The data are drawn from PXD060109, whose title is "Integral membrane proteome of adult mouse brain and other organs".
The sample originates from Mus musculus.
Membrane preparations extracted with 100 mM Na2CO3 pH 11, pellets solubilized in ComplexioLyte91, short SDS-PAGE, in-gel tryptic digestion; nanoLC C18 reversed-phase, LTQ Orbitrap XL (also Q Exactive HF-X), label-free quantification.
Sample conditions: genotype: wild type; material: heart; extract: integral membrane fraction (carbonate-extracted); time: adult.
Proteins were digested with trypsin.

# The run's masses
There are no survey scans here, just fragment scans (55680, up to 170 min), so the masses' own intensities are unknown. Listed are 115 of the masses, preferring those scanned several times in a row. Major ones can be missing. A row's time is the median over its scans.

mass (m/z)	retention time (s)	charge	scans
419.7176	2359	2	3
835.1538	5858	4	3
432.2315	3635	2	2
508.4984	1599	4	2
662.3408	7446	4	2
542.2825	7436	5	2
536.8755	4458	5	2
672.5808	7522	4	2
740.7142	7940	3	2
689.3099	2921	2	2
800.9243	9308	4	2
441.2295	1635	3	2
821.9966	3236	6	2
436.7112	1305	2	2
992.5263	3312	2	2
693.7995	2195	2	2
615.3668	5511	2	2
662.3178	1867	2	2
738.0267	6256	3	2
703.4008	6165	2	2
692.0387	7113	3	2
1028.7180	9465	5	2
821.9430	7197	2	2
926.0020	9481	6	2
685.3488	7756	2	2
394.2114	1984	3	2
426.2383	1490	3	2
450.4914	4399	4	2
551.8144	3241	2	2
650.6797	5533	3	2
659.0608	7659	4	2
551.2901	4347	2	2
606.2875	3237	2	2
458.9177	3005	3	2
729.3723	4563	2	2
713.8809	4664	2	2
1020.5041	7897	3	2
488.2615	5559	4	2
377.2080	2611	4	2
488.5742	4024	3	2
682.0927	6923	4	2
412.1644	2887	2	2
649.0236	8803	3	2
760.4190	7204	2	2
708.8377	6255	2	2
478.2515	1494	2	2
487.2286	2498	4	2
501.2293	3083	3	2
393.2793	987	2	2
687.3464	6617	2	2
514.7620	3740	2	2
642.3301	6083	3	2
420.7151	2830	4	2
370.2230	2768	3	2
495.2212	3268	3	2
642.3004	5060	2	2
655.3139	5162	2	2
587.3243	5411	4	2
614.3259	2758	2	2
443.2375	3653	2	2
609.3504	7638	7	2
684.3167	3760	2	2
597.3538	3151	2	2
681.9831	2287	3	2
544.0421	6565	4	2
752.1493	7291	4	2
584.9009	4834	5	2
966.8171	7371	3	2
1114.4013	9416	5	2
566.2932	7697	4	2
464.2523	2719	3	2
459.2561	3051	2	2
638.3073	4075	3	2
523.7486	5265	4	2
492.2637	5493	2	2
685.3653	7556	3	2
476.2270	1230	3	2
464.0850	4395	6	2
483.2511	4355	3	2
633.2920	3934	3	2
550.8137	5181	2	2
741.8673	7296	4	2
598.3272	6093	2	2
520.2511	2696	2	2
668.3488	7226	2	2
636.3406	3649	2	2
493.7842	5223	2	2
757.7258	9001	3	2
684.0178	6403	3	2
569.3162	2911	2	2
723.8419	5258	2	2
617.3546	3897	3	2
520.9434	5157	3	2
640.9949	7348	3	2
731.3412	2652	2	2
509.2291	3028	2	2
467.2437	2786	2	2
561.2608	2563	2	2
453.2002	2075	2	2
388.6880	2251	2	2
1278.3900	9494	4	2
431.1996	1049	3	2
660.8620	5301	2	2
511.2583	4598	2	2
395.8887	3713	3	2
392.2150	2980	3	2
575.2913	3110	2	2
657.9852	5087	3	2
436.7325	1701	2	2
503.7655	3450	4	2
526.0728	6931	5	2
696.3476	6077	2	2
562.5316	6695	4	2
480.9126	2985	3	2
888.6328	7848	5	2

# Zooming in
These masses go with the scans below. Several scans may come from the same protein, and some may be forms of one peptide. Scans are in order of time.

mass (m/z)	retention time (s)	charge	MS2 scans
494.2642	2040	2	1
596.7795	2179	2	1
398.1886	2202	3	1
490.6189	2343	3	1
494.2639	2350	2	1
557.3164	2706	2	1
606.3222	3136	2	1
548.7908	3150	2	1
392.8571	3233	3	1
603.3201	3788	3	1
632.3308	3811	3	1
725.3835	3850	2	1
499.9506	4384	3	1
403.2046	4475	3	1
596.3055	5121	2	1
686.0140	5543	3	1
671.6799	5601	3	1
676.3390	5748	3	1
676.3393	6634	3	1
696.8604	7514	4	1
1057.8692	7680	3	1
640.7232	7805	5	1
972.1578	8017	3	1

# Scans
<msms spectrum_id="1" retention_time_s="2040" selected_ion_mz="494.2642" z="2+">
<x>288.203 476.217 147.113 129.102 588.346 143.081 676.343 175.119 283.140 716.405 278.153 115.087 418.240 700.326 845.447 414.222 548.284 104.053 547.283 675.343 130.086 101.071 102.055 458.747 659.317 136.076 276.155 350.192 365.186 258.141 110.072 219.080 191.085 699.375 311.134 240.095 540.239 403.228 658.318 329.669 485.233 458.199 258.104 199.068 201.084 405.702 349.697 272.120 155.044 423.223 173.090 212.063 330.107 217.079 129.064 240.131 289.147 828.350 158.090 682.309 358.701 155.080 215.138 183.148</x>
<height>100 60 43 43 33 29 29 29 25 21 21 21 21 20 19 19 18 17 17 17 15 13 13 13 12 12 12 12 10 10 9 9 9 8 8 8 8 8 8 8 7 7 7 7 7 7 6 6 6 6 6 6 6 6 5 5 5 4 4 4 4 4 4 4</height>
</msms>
Plausible peptides:
#1 AAEQGKDIR [0.99]
Assignments: imm(Q) 101.071, imm(E) 102.055, a2 115.087, b2 143.081, y1-NH3 158.090, y1 175.119, y2 288.203, y6-H2O(2+) 349.697, y6-NH3(2+) 350.192, y3 403.228, y7-H2O(2+) 414.222, y7(2+) 423.223, y8(2+) 458.747, y5 588.346, b7-H2O 682.309, y6-NH3 699.375, b7 700.326, y6 716.405, y7 845.447

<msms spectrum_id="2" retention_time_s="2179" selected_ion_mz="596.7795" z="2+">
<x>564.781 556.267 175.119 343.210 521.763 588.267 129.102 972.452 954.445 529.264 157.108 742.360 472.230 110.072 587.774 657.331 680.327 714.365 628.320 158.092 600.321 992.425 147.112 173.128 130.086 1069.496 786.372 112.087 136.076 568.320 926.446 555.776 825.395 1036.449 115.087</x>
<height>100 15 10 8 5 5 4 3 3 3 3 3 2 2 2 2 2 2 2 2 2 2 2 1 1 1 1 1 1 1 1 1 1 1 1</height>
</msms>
Plausible peptides:
#1 RWEGVNM[Oxidation]ER [0.90]
Assignments: imm(R-NH3) 112.087, y1-H2O 157.108, y1-NH3 158.092, y1 175.119, b3 472.230, precursor-CH4SO(2+) 564.781, precursor-H2O(2+) 587.774, precursor-NH3(2+) 588.267, a5 600.321, b5 628.320, y6-CH4SO 657.331, a6 714.365, b6 742.360, y7-CH4SO 786.372, b7-CH4SO 825.395, b8-CH4SO 954.445, y8-CH4SO 972.452, y8 1036.449

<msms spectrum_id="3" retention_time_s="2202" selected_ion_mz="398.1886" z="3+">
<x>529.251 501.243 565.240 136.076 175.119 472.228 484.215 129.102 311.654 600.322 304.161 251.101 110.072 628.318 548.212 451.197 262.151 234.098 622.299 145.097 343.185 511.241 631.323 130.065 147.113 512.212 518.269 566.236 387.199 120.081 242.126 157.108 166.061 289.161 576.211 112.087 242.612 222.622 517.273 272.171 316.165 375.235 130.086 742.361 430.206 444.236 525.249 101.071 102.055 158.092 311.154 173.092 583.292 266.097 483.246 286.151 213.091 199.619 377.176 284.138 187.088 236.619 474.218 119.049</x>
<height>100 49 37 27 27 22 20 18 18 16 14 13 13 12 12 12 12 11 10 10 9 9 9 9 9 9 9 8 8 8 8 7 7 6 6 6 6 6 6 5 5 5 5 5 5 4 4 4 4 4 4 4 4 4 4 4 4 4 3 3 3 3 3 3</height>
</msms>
Same neutral mass as scan 2, at another charge and at about the same time. Shared peaks include scan 2's b3, b5, b6 and y1.
Plausible peptides:
#1 RWEGVNM[Oxidation]ER [0.99]
Assignments: imm(E) 102.055, imm(R-NH3) 112.087, y1-H2O 157.108, y1-NH3 158.092, y1 175.119, b3(2+) 236.619, y2-H2O 286.151, y2 304.161, b2 343.185, y3-CH4SO 387.199, a3 444.236, y3 451.197, b3 472.228, y4-CH4SO 501.243, b4-H2O 511.241, b4 529.251, y4-NH3 548.212, y4 565.240, a5 600.322, b5 628.318, b6 742.361

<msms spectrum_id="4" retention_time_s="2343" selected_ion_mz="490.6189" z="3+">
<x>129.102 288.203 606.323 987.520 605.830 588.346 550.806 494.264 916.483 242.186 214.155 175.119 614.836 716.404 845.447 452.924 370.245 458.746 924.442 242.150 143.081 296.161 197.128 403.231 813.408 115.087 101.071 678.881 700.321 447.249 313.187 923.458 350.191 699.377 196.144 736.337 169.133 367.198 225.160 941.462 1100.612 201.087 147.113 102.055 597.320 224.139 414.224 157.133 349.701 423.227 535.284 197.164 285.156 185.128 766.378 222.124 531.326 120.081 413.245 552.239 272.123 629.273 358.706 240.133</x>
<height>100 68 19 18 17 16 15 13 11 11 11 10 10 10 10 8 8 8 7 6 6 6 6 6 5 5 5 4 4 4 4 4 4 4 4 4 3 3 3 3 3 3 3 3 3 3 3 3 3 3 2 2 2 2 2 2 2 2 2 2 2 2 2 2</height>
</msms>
Relative to scan 1, this peptide measures about 482.32 Da heavier. The peaks in common include that scan's y1, y2, y3, y5, y6, y7, y7(2+) and y8(2+).
Plausible peptides:
#1 LKQLAAEQGKDIR [0.99]
Assignments: imm(Q) 101.071, imm(E) 102.055, int AA-CO 115.087, int AA 143.081, int LA-CO 157.133, y1 175.119, int LA 185.128, int AE 201.087, int QL-CO 214.155, b2-NH3 225.160, int QL 242.150, b2 242.186, int AAE 272.123, y2 288.203, int QLA 313.187, y6-H2O(2+) 349.701, y6-NH3(2+) 350.191, y6(2+) 358.706, b3 370.245, y3 403.231, y7-H2O(2+) 414.224, y7(2+) 423.227, y12(3+) 452.924, y8(2+) 458.746, y9(2+) 494.264, y4 531.326, y10(2+) 550.806, y5 588.346, y11-H2O(2+) 605.830, y11-NH3(2+) 606.323, y11(2+) 614.836, y12(2+) 678.881, y6-NH3 699.377, y6 716.404, y7 845.447, y8 916.483, y9 987.520, y10 1100.612

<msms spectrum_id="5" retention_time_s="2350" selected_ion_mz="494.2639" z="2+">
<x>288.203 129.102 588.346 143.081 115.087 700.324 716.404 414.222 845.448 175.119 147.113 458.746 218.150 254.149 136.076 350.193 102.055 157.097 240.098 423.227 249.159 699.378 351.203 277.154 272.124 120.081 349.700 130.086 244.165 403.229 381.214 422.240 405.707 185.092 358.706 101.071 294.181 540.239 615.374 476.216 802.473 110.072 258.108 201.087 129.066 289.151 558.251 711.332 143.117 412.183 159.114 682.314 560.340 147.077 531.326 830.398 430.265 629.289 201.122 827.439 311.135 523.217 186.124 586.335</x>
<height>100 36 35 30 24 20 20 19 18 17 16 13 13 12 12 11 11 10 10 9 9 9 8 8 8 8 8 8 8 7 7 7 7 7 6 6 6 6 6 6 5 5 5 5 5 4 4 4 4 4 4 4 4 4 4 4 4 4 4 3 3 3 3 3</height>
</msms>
Same precursor as scan 1, but 5 min later. Shared peaks include scan 1's y1, y2, y3, y5, y6, y7, y7(2+) and y8(2+).
Plausible peptides:
#1 AAEQGKDIR [0.99]
Assignments: imm(Q) 101.071, imm(E) 102.055, a2 115.087, b2 143.081, y1 175.119, int GK 186.124, int AE 201.087, int EQ-H2O 240.098, int EQ 258.108, b3 272.124, y2 288.203, y6-H2O(2+) 349.700, y6-NH3(2+) 350.193, y6(2+) 358.706, y3 403.229, y7-H2O(2+) 414.222, y7(2+) 423.227, y8(2+) 458.746, y4 531.326, y5 588.346, b7-H2O 682.314, y6-NH3 699.378, b7 700.324, y6 716.404, y7-H2O 827.439, y7 845.448

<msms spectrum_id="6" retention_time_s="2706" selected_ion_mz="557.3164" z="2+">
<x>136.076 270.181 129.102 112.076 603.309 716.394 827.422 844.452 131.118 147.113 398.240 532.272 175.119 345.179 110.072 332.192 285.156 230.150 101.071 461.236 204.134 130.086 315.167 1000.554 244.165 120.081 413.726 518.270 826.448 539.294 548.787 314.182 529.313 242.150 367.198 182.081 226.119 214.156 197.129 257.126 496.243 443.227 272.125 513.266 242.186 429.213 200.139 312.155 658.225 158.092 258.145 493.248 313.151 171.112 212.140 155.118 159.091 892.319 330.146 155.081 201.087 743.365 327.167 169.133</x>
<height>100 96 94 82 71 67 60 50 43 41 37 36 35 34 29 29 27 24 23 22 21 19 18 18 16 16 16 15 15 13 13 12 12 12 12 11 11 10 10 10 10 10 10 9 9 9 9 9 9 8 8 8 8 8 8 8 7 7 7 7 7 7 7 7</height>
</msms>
Plausible peptides:
#1 LK[Formyl]QLAAEQGK [0.75]
#2 [Formyl]-LKQLAAEQGK [0.15]
Assignments for the first candidate: imm(Q) 101.071, y1-H2O 129.102, y1-NH3 130.086, y1 147.113, int AE 201.087, y2 204.134, int QL-CO 214.156, int QL 242.150, a2 242.186, b2 270.181, int AAE 272.125, int K[Formyl]Q 285.156, y3-H2O 314.182, y3-NH3 315.167, y3 332.192, b3 398.240, y8-H2O(2+) 413.726, y4-H2O 443.227, y4 461.236, y5 532.272, y6 603.309, y7 716.394, y8-H2O 826.448, y8-NH3 827.422, y8 844.452

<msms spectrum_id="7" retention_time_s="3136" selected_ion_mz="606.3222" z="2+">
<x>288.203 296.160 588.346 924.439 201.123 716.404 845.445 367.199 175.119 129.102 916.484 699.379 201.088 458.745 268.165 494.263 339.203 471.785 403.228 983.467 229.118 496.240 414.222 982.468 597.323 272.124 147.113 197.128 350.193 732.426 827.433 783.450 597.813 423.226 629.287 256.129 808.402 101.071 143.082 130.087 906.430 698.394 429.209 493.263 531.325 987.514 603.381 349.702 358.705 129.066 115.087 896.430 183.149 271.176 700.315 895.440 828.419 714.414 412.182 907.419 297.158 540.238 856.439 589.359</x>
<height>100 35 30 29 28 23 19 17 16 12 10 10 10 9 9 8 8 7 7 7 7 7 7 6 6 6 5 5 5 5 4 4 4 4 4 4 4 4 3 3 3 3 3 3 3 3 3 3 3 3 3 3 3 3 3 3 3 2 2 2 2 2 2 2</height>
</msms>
Against scan 1, the neutral mass is about 224.12 Da heavier. Recurring here: scan 1's y1, y2, y3, y5, y6, y7, y7(2+) and y8(2+). Shifted by that mass: scan 1's b2 to 367.199 (b4 here), b7 to 924.439 (b9 here).
Plausible peptides:
#1 [Gln->pyro-Glu]-QLAAEQGKDIR [0.99]
Assignments: imm(Q) 101.071, int AA-CO 115.087, int AA 143.082, y1 175.119, a2 197.128, int AE 201.088, int DI-CO 201.123, int DI 229.118, a3 268.165, y2-NH3 271.176, int AAE 272.124, y2 288.203, b3 296.160, a4 339.203, y6-H2O(2+) 349.702, y6-NH3(2+) 350.193, y6(2+) 358.705, b4 367.199, y3 403.228, y7-H2O(2+) 414.222, y7(2+) 423.226, int QGKD 429.209, y8(2+) 458.745, y9(2+) 494.263, b5 496.240, y4 531.325, y5 588.346, precursor-NH3(2+) 597.813, y6-H2O 698.394, y6-NH3 699.379, y6 716.404, y7-H2O 827.433, y7-NH3 828.419, y7 845.445, b9-H2O 906.430, b9-NH3 907.419, y8 916.484, b9 924.439, y9 987.514

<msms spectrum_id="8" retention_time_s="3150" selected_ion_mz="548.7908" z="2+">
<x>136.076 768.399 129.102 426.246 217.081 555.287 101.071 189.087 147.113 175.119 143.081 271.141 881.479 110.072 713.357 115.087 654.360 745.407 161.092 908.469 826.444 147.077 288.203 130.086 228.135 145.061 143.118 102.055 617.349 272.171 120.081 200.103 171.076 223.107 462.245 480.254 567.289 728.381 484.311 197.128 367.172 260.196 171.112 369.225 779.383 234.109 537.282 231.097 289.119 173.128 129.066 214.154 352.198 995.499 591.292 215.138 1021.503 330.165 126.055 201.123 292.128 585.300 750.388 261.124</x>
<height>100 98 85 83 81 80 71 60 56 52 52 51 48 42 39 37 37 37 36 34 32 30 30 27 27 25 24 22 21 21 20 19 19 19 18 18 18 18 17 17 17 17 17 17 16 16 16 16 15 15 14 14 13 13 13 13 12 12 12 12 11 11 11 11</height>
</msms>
Plausible peptides:
#1 AAQIGAHTLSGA [0.99]
Assignments: imm(Q) 101.071, imm(H) 110.072, a2 115.087, y2-H2O 129.066, b2 143.081, y2 147.077, y3 234.109, b3 271.141, y6-H2O 567.289, y6 585.300, y8 713.357, b8 750.388, y9 826.444

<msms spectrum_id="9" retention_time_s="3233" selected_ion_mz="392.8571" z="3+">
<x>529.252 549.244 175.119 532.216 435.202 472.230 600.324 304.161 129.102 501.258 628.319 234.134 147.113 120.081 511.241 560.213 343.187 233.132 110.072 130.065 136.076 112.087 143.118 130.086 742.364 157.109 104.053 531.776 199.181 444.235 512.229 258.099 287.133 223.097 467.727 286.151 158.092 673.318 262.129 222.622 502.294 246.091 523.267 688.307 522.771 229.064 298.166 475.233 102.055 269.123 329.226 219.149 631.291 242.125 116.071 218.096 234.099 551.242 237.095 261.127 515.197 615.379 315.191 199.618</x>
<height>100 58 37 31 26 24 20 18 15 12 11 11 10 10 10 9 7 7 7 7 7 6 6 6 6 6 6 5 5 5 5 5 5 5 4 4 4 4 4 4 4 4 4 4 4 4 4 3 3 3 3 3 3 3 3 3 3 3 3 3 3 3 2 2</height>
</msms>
Compared with scan 3, the neutral mass is about 15.99 Da lighter. Recurring here: scan 3's b2, b3, b4, b5, b6, y1 and y2. Moved by the same mass: that scan's y3 to 435.202, y4 to 549.244.
Plausible peptides:
#1 RWEGVNMER [0.99]
Assignments: imm(E) 102.055, imm(M) 104.053, imm(R-NH3) 112.087, y1-H2O 157.109, y1-NH3 158.092, y1 175.119, int NM-CO 218.096, int NM 246.091, y2-H2O 286.151, y2-NH3 287.133, y2 304.161, a2 315.191, b2 343.187, y3 435.202, a3 444.235, b3 472.230, a4 501.258, b4-H2O 511.241, b4-NH3 512.229, b4 529.252, y4-NH3 532.216, y4 549.244, a5 600.324, b5 628.319, y5-NH3 631.291, y6-NH3 688.307, b6 742.364

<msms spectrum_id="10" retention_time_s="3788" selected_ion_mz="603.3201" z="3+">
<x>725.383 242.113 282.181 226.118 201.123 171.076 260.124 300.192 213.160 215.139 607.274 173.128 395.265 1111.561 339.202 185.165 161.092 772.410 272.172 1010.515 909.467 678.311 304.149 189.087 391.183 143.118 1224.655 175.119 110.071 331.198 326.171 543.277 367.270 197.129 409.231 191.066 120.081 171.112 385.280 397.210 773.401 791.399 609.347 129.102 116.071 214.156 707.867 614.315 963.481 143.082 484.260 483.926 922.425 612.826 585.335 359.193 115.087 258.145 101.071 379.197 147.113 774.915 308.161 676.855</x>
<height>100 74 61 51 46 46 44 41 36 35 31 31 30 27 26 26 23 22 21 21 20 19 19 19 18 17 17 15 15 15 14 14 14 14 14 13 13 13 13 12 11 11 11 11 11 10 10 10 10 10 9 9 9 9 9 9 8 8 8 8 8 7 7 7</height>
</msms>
Plausible peptides:
#1 TSAVPQITTHYTVHPR [0.99]
Assignments: imm(Q) 101.071, imm(H) 110.071, a2 161.092, b2-H2O 171.076, y1 175.119, b2 189.087, b3-H2O 242.113, int SAV 258.145, b3 260.124, y2 272.172, a4 331.198, int PQI 339.202, b4 359.193, y3 409.231, y5 609.347, y10(2+) 612.826, y11(2+) 676.855, y12(2+) 725.383, y6 772.410, y13(2+) 774.915, y7 909.467, y8 1010.515, y9 1111.561, y10 1224.655

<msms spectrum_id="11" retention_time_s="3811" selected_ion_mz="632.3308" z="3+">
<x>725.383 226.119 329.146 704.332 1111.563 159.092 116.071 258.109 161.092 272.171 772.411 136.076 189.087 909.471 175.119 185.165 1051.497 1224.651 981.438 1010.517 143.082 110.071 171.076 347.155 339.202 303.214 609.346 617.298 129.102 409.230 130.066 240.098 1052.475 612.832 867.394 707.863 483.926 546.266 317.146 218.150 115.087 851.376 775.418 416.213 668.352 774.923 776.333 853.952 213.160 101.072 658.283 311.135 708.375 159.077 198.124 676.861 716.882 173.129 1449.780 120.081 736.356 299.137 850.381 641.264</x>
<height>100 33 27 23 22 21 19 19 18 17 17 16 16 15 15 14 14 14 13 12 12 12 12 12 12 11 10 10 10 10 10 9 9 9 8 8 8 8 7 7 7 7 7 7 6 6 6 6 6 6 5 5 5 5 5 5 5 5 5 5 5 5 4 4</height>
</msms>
Against scan 10, this peptide measures about 87.03 Da heavier. Recurring here: that scan's y7, y8, y9, y10, y10(2+), y11(2+), y12(2+) and y13(2+). Moved by the same mass: that scan's b3 to 347.155 (b4 here).
Plausible peptides:
#1 STSAVPQITTHYTVHPR [0.99]
Assignments: imm(Q) 101.072, imm(H) 110.071, imm(Y) 136.076, int SA 159.077, a2 161.092, b2-H2O 171.076, y1 175.119, b2 189.087, int PQ-CO 198.124, int PQ 226.119, b3-H2O 258.109, y2 272.171, b4-H2O 329.146, int PQI 339.202, b4 347.155, y3 409.230, y5 609.346, y10(2+) 612.832, y11-NH3(2+) 668.352, y11(2+) 676.861, y12(2+) 725.383, y6 772.411, y13(2+) 774.923, y13(2+) isotope 775.418, y15(2+) 853.952, y7 909.471, y8 1010.517, y9 1111.563, y10 1224.651

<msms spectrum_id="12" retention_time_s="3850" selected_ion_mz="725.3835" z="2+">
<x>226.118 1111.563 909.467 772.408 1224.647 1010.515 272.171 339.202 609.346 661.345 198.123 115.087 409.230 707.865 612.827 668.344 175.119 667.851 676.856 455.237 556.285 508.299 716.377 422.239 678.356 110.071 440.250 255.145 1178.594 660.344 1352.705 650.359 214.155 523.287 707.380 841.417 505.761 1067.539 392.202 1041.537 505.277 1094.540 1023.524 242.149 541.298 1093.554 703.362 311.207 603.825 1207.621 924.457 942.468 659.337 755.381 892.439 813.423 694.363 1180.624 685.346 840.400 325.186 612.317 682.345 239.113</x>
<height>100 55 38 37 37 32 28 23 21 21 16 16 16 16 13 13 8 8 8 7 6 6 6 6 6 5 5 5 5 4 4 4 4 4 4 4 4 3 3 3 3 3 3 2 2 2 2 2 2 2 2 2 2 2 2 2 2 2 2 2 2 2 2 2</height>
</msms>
Compared with scan 10, the neutral mass is about 358.19 Da lighter. Shared peaks include that scan's y5, y6, y7, y8, y9, y10, y10(2+) and y11(2+).
Plausible peptides:
#1 PQITTHYTVHPR [0.99]
Assignments: imm(H) 110.071, y1 175.119, a2 198.123, int QI-CO 214.155, b2 226.118, int TH 239.113, int QI 242.149, y2-NH3 255.145, y2 272.171, a3 311.207, b3 339.202, y3-NH3 392.202, y3 409.230, b4-H2O 422.239, b4 440.250, y7(2+) 455.237, y8(2+) 505.761, y4 508.299, b5-H2O 523.287, b5 541.298, y9(2+) 556.285, y10-H2O(2+) 603.825, y5 609.346, y10(2+) 612.827, a6 650.359, b6-H2O 660.344, y11-H2O(2+) 667.851, y11-NH3(2+) 668.344, y11(2+) 676.856, b6 678.356, precursor-H2O(2+) 716.377, y6-NH3 755.381, y6 772.408, a7 813.423, b7 841.417, y7-NH3 892.439, y7 909.467, b8-H2O 924.457, b8 942.468, y8 1010.515, b9-H2O 1023.524, b9 1041.537, y9-H2O 1093.554, y9-NH3 1094.540, y9 1111.563, b10 1178.594, y10-NH3 1207.621, y10 1224.647, y11 1352.705

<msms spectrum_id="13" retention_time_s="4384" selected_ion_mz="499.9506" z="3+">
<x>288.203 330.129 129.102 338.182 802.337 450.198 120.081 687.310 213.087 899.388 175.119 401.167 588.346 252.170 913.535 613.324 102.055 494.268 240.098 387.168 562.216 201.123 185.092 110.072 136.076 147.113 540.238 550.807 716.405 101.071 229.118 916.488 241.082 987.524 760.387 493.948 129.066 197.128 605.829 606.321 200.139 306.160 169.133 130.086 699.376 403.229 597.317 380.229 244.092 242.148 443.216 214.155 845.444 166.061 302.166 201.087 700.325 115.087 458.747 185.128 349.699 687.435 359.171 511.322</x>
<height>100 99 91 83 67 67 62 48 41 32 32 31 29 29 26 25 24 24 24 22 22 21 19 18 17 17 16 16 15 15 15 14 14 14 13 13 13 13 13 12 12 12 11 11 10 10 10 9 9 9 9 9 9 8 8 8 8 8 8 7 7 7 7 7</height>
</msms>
Compared with scan 4, this peptide measures about 28.00 Da heavier. Recurring here: that scan's y5, y6, y7, y8, y8(2+), y9, y9(2+) and y10(2+).
Plausible peptides:
#1 [Formyl]-LKQLAAEQGKDIR [0.75]
#2 LK[Formyl]QLAAEQGKDIR [0.10]
Assignments for the first candidate: imm(Q) 101.071, imm(E) 102.055, y1 175.119, b2-H2O 252.170, y2 288.203, y6-H2O(2+) 349.699, b3-H2O 380.229, y3 403.229, y8(2+) 458.747, precursor-H2O(3+) 493.948, y9(2+) 494.268, b4 511.322, y10(2+) 550.807, y5 588.346, b11-NH3(2+) 597.317, b11(2+) 605.829, y11-NH3(2+) 606.321, y6-NH3 699.376, y6 716.405, y7 845.444, y8 916.488, y9 987.524

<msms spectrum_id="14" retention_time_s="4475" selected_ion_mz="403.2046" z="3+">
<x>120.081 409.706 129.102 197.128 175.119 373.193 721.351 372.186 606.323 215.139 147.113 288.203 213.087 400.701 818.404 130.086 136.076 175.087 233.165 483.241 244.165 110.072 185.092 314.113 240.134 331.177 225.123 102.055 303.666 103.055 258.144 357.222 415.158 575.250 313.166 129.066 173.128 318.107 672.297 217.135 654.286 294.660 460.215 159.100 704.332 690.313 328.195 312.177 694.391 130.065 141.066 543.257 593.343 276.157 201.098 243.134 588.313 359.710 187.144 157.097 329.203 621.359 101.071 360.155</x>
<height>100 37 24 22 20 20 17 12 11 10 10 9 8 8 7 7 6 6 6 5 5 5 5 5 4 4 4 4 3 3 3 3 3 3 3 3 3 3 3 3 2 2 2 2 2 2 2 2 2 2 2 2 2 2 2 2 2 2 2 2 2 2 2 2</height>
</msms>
Plausible peptides:
#1 ELFPDW[Oxidation]KEK [0.75]
Assignments: a1 102.055, imm(F) 120.081, y1-H2O 129.102, y1-NH3 130.086, y1 147.113, int PD-CO 185.092, int PD 213.087, a2 215.139, b2-H2O 225.123, b2 243.134, y2-H2O 258.144, y2 276.157, y4-H2O(2+) 294.660, y4(2+) 303.666, int DW[Oxidation] 318.107, int W[Oxidation]K 331.177, int FPD 360.155, y6-H2O(2+) 400.701, y6(2+) 409.706, int PDW[Oxidation] 415.158, int W[Oxidation]KE 460.215, y7(2+) 483.241, int PDW[Oxidation]K 543.257, int DW[Oxidation]KE 575.250, y4-H2O 588.313, y4 606.323, int PDW[Oxidation]KE 672.297, y5 721.351, y6 818.404

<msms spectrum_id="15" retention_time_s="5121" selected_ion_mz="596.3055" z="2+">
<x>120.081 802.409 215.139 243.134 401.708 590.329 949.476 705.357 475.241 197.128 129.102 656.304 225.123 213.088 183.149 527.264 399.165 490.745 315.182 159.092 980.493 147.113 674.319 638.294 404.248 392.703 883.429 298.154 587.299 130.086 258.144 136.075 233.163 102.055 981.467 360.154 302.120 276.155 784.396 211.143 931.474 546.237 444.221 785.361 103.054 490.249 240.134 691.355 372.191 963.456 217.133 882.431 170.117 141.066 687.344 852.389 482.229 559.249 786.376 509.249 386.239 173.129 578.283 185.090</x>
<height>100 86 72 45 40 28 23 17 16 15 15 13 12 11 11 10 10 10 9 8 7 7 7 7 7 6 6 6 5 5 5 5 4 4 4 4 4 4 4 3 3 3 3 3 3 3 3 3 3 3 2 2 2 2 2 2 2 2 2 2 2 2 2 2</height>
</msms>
Plausible peptides:
#1 ELFPDWKEK [0.99]
Assignments: a1 102.055, imm(F) 120.081, y1-H2O 129.102, y1-NH3 130.086, y1 147.113, imm(W) 159.092, int PD-CO 185.090, int PD 213.088, a2 215.139, b2-H2O 225.123, b2 243.134, y2-H2O 258.144, y2 276.155, int WK 315.182, int FPD 360.154, b3-H2O 372.191, y3-H2O 386.239, y6-H2O(2+) 392.703, int PDW 399.165, y6(2+) 401.708, y3 404.248, int WKE 444.221, y7(2+) 475.241, int PDWK 527.264, int FPDW 546.237, int DWKE 559.249, precursor-H2O(2+) 587.299, y4 590.329, int PDWKE 656.304, y5-H2O 687.344, y5 705.357, y6-H2O 784.396, y6 802.409, y7-H2O 931.474, y7 949.476

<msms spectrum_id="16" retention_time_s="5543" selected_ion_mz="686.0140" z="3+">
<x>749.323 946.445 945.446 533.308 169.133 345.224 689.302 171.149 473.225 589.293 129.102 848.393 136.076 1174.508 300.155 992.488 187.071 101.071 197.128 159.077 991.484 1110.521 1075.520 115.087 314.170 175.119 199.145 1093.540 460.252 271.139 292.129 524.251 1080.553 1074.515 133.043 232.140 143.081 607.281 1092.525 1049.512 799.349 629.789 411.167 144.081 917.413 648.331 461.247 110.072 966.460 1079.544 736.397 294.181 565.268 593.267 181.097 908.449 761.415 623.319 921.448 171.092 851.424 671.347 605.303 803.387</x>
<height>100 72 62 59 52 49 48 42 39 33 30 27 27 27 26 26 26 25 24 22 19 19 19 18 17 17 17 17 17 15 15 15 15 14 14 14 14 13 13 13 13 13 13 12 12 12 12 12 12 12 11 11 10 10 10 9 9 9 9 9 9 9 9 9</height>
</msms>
Plausible peptides:
#1 AAQIGAH[Carbamidomethyl]TLSGAC[Carbamidomethyl]LDPAAFK [0.35]
Assignments: imm(Q) 101.071, imm(H) 110.072, a2 115.087, y1-H2O 129.102, imm(C(cam)) 133.043, b2 143.081, b3 271.139, y2 294.181, y5 533.308, y6 648.331, y7 761.415, y8 921.448, y9 992.488, y10 1049.512

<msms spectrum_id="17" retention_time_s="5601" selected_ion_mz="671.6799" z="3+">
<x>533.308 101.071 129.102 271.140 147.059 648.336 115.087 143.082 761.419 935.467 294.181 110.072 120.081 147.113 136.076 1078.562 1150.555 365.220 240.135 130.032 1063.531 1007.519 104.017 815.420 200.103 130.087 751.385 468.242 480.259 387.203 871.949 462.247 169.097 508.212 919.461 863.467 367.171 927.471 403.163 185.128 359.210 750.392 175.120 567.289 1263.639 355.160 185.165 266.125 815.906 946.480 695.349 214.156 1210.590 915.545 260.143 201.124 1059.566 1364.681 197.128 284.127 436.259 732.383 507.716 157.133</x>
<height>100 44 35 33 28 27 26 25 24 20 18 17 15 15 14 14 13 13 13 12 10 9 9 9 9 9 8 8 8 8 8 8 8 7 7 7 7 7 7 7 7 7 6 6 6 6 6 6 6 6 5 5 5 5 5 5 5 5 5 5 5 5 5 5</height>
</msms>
Relative to scan 8, this peptide measures about 916.45 Da heavier. The peaks in common include that scan's b2, b3 and b8. Moved by the same mass: scan 8's y2 to 1063.531 (y10 here), y3 to 1150.555 (y11 here).
Plausible peptides:
#1 AAQIGAHTLSGAC[Propionamide]LDPAAFK [0.90]
Assignments: imm(Q) 101.071, imm(H) 110.072, a2 115.087, imm(F) 120.081, y1-H2O 129.102, y1-NH3 130.087, b2 143.082, y1 147.113, int PA 169.097, int AQ 200.103, int LS 201.124, int PAA 240.135, int GAH 266.125, b3 271.140, y2 294.181, int DPAA 355.160, y3 365.220, int GAHT 367.171, int PAAF 387.203, int C[Propionamide]LD 403.163, y4 436.259, y8(2+) 468.242, y5 533.308, y6 648.336, b8-H2O 732.383, b8 750.392, y14(2+) 751.385, y7 761.419, b17-H2O(2+) 815.906, b9 863.467, y17(2+) 871.949, y18-NH3(2+) 927.471, y8 935.467, b11 1007.519, y10 1063.531, b12 1078.562, y11 1150.555, y12 1263.639, y13 1364.681

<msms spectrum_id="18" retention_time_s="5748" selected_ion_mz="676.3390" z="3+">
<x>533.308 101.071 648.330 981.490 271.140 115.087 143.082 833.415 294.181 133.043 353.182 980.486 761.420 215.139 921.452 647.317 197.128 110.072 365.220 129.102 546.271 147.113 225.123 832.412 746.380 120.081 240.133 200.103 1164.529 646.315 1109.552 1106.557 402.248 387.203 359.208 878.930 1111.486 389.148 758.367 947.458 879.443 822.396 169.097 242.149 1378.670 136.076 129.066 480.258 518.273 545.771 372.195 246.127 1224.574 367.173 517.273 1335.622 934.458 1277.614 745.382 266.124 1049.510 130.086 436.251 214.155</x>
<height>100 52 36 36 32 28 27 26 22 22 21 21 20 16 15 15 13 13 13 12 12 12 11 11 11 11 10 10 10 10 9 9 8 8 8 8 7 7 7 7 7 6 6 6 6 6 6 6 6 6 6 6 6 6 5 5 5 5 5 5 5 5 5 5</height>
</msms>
Against scan 17, the neutral mass is about 13.98 Da heavier. The peaks in common include that scan's b3, y1, y2, y3, y4, y5, y6 and y7. Moved by the same mass, divided by the ion's charge: that scan's y11 to 1164.529, y12 to 1277.614, y13 to 1378.670, y14(2+) to 758.367, y17(2+) to 878.930.
Plausible peptides:
#1 AAQIGAHTLS[Formyl]GAC[Carbamidomethyl]LDPAAFK [0.85]
Assignments: imm(Q) 101.071, imm(H) 110.072, a2 115.087, imm(F) 120.081, int GA 129.066, y1-H2O 129.102, y1-NH3 130.086, imm(C(cam)) 133.043, b2 143.082, y1 147.113, int PA 169.097, int TL-H2O 197.128, int AQ 200.103, int QI-CO 214.155, int TL 215.139, int PAA 240.133, int QI 242.149, int GAH 266.124, b3 271.140, y2 294.181, y3 365.220, int GAHT 367.173, int PAAF 387.203, int C[Carbamidomethyl]LD 389.148, y4 436.251, y5 533.308, y6 648.330, y14(2+) 758.367, y7 761.420, y16(2+) 822.396, y17(2+) 878.930, y8 921.452, y18-NH3(2+) 934.458, y10 1049.510, b12 1106.557, y11 1164.529, y12 1277.614, y13 1378.670

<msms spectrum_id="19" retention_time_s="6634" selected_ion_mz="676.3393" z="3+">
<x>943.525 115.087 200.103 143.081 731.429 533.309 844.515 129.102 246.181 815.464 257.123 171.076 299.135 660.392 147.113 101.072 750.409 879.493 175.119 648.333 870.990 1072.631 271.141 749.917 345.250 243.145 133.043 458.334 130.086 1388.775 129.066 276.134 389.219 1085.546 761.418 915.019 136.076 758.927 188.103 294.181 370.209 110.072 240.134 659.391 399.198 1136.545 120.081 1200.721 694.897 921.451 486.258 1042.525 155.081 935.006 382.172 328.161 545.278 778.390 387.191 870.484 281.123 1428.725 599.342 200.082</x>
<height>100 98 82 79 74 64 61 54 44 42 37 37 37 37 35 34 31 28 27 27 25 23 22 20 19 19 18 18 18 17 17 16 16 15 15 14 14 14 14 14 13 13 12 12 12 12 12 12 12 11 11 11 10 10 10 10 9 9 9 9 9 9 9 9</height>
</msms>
Plausible peptides: no peptide assigned

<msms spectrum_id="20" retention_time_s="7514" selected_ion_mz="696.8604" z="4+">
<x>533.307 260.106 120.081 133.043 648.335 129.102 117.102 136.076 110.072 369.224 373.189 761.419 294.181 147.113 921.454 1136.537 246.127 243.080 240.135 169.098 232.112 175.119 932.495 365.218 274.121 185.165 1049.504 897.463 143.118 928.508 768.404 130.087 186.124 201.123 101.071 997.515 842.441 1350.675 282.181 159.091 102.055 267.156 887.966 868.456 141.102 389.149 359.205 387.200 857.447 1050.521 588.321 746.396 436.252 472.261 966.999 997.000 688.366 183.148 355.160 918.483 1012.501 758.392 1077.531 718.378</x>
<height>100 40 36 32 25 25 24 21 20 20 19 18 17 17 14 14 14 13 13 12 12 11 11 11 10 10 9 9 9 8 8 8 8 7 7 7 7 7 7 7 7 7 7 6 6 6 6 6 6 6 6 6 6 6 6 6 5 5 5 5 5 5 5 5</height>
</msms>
Compared with scan 18, the neutral mass is about 757.42 Da heavier. Shared peaks include that scan's y2, y3, y4, y5, y6, y7, y8 and y10.
Plausible peptides:
#1 VC[Carbamidomethyl]LVEK[Carbamidomethyl]AAQIGAHTLSGAC[Carbamidomethyl]LDPAAFK [0.60]
#2 VC[Carbamidomethyl]LVEKAAQIGAH[Carbamidomethyl]TLSGAC[Carbamidomethyl]LDPAAFK [0.10]
Assignments for the first candidate: imm(Q) 101.071, imm(E) 102.055, imm(H) 110.072, imm(F) 120.081, y1-H2O 129.102, y1-NH3 130.087, imm(C(cam)) 133.043, int PA-CO 141.102, y1 147.113, int PA 169.098, int LS 201.123, a2 232.112, int PAA 240.135, int C[Carbamidomethyl]L-CO 246.127, b2 260.106, y5(2+) 267.156, int C[Carbamidomethyl]L 274.121, y2 294.181, int DPAA 355.160, y3 365.218, b3 373.189, int PAAF 387.200, int C[Carbamidomethyl]LD 389.149, y4 436.252, b4 472.261, y5 533.307, y6 648.335, y7 761.419, b14(2+) 768.404, y24(3+) 842.441, b7 857.447, b16(2+) 868.456, b17-H2O(2+) 887.966, y8 921.454, b8 928.508, b18(2+) 932.495, b19(2+) 1012.501, y10 1049.504, y11 1136.537, y13 1350.675

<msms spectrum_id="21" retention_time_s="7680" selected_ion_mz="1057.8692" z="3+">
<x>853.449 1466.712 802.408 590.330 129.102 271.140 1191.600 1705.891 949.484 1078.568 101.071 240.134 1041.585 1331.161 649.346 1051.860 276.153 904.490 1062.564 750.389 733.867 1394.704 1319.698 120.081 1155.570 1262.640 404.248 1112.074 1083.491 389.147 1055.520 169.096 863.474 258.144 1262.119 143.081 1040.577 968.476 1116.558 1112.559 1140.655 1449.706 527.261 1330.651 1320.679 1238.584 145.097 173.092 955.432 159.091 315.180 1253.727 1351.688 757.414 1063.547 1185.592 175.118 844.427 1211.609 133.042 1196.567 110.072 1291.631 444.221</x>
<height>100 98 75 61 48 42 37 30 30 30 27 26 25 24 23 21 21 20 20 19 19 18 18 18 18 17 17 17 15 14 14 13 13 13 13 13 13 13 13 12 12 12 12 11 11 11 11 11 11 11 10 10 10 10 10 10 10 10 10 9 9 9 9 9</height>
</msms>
Against scan 15, this peptide measures about 1979.99 Da heavier. Recurring here: that scan's y2, y3, y4, y6 and y7.
Plausible peptides:
#1 AAQIGAHTLSGAC[Carbamidomethyl]LDPAAFKELFPDWKEK [0.99]
Assignments: imm(Q) 101.071, imm(H) 110.072, imm(F) 120.081, y1-H2O 129.102, imm(C(cam)) 133.042, b2 143.081, imm(W) 159.091, int PA 169.096, int PAA 240.134, y2-H2O 258.144, b3 271.140, y2 276.153, int WK 315.180, int C[Carbamidomethyl]LD 389.147, y3 404.248, int WKE 444.221, int PDWK 527.261, y4 590.330, b7 649.346, b15(2+) 733.867, b8 750.389, y6 802.408, b18-H2O(2+) 844.427, y14(2+) 853.449, b9 863.474, y7 949.484, precursor-H2O(3+) 1051.860, b21(2+) 1055.520, y8 1062.564, b12 1078.568, b22(2+) 1112.074, b23(2+) 1185.592, y9 1191.600, y21(2+) 1211.609, b13 1238.584, y22(2+) 1262.119, b25(2+) 1291.631, y10 1319.698, y23(2+) 1330.651, y23(2+) isotope 1331.161, b14 1351.688, y25(2+) 1394.704, b15-NH3 1449.706, b15 1466.712, y14 1705.891

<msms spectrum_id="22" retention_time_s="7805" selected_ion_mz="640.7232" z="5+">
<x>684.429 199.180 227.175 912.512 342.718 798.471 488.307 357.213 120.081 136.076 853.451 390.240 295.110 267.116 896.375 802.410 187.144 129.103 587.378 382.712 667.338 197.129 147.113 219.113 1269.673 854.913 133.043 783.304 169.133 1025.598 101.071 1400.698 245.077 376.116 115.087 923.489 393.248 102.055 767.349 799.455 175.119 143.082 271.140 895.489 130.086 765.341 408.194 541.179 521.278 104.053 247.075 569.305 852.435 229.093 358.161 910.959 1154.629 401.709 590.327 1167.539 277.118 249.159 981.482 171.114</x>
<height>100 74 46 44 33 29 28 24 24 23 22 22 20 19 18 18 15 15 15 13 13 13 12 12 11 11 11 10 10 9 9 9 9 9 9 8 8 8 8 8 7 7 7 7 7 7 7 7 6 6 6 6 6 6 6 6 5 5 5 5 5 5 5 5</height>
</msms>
Plausible peptides:
#1 AAQIGAHTLS[Formyl]GAC[Carbamidomethyl]LDPAAFKELFPDWKEK [0.20]
#2 AAQIGAHT[Formyl]LSGAC[Carbamidomethyl]LDPAAFKELFPDWKEK [0.10]
Assignments for the first candidate: imm(Q) 101.071, imm(E) 102.055, a2 115.087, imm(F) 120.081, y1-H2O 129.103, y1-NH3 130.086, imm(C(cam)) 133.043, b2 143.082, y1 147.113, b3 271.140, y6(2+) 401.709, y14(3+) 569.305, y4 590.327, y6 802.410, y14(2+) 853.451, y15(2+) 910.959

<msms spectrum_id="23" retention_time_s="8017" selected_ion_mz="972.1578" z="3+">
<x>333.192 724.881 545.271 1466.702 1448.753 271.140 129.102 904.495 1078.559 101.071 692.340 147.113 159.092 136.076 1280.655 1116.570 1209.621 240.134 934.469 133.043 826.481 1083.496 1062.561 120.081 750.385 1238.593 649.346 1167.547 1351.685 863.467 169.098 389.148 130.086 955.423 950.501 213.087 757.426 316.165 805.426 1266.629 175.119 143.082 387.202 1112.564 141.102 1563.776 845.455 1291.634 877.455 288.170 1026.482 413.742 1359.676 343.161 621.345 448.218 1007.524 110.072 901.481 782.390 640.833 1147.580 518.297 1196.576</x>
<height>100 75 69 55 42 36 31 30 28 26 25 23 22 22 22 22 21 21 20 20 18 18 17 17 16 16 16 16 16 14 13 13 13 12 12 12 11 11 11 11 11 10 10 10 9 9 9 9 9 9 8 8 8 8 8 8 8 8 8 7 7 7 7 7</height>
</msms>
Relative to scan 21, this peptide measures about 257.13 Da lighter. Recurring here: scan 21's b7, b8, b9, b12, b13, b14, b15 and b25(2+). Moved by the same mass: scan 21's y3 to 147.113 (y1 here), y4 to 333.192 (y2 here), y6 to 545.271 (y4 here), y7 to 692.340 (y5 here), y8 to 805.426 (y6 here).
Plausible peptides:
#1 AAQIGAHTLSGAC[Carbamidomethyl]LDPAAFKELFPDWK [0.99]
Assignments: imm(Q) 101.071, imm(H) 110.072, imm(F) 120.081, y1-H2O 129.102, y1-NH3 130.086, imm(C(cam)) 133.043, int PA-CO 141.102, b2 143.082, y1 147.113, imm(W) 159.092, int PA 169.098, int DP 213.087, int PAA 240.134, b3 271.140, y2-NH3 316.165, y2 333.192, int PAAF 387.202, int C[Carbamidomethyl]LD 389.148, y3 448.218, int FKEL 518.297, y4 545.271, a7 621.345, y10(2+) 640.833, b7 649.346, y5 692.340, y12(2+) 724.881, b8 750.385, b16(2+) 782.390, y6 805.426, b9-H2O 845.455, b9 863.467, y7 934.469, b10 950.501, b11 1007.524, y18(2+) 1026.482, y8 1062.561, b12 1078.559, y9 1209.621, b13 1238.593, y10 1280.655, b25(2+) 1291.634, b14 1351.685, y12 1448.753, b15 1466.702, b16 1563.776

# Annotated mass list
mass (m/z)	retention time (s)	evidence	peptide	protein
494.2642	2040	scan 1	AAEQGKDIR	Etfdh
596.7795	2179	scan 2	RWEGVNM[Oxidation]ER	Etfdh
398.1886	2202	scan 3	RWEGVNM[Oxidation]ER	Etfdh
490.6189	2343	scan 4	LKQLAAEQGKDIR	Etfdh
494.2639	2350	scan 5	AAEQGKDIR	Etfdh
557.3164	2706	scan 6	LK[Formyl]QLAAEQGK (site uncertain)	Etfdh
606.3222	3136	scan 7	[Gln->pyro-Glu]-QLAAEQGKDIR	Etfdh
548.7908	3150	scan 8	AAQIGAHTLSGA	Etfdh
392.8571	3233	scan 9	RWEGVNMER	Etfdh
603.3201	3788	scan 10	TSAVPQITTHYTVHPR	Etfdh
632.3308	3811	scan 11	STSAVPQITTHYTVHPR	Etfdh
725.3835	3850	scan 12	PQITTHYTVHPR	Etfdh
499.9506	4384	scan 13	[Formyl]-LKQLAAEQGKDIR (site uncertain)	Etfdh
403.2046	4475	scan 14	ELFPDW[Oxidation]KEK (uncertain)	Etfdh, if the peptide is right
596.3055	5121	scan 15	ELFPDWKEK	Etfdh
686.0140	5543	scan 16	AAQIGAH[Carbamidomethyl]TLSGAC[Carbamidomethyl]LDPAAFK (only a guess)	Etfdh, if the peptide is right
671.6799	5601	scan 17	AAQIGAHTLSGAC[Propionamide]LDPAAFK	Etfdh
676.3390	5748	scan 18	AAQIGAHTLS[Formyl]GAC[Carbamidomethyl]LDPAAFK	Etfdh
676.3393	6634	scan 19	no label	-
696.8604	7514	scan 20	VC[Carbamidomethyl]LVEK[Carbamidomethyl]AAQIGAHTLSGAC[Carbamidomethyl]LDPAAFK (uncertain)	Etfdh, if the peptide is right
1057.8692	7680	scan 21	AAQIGAHTLSGAC[Carbamidomethyl]LDPAAFKELFPDWKEK	Etfdh
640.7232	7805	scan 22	AAQIGAHTLS[Formyl]GAC[Carbamidomethyl]LDPAAFKELFPDWKEK (only a guess)	Etfdh, if the peptide is right
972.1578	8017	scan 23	AAQIGAHTLSGAC[Carbamidomethyl]LDPAAFKELFPDWK	Etfdh

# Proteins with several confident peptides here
- Scans 1, 2, 3, 4, 5, 6, 7, 8, 9, 10, 11, 12, 13, 15, 17, 18, 21 and 23: 13 peptides of Electron transfer flavoprotein-ubiquinone oxidoreductase, mitochondrial (Etfdh, Q921G7). These scans cover residues 34-50, 55-63, 86-98 and 105-133 of its 616 residues. Scans 14, 16, 20 and 22 may belong here too.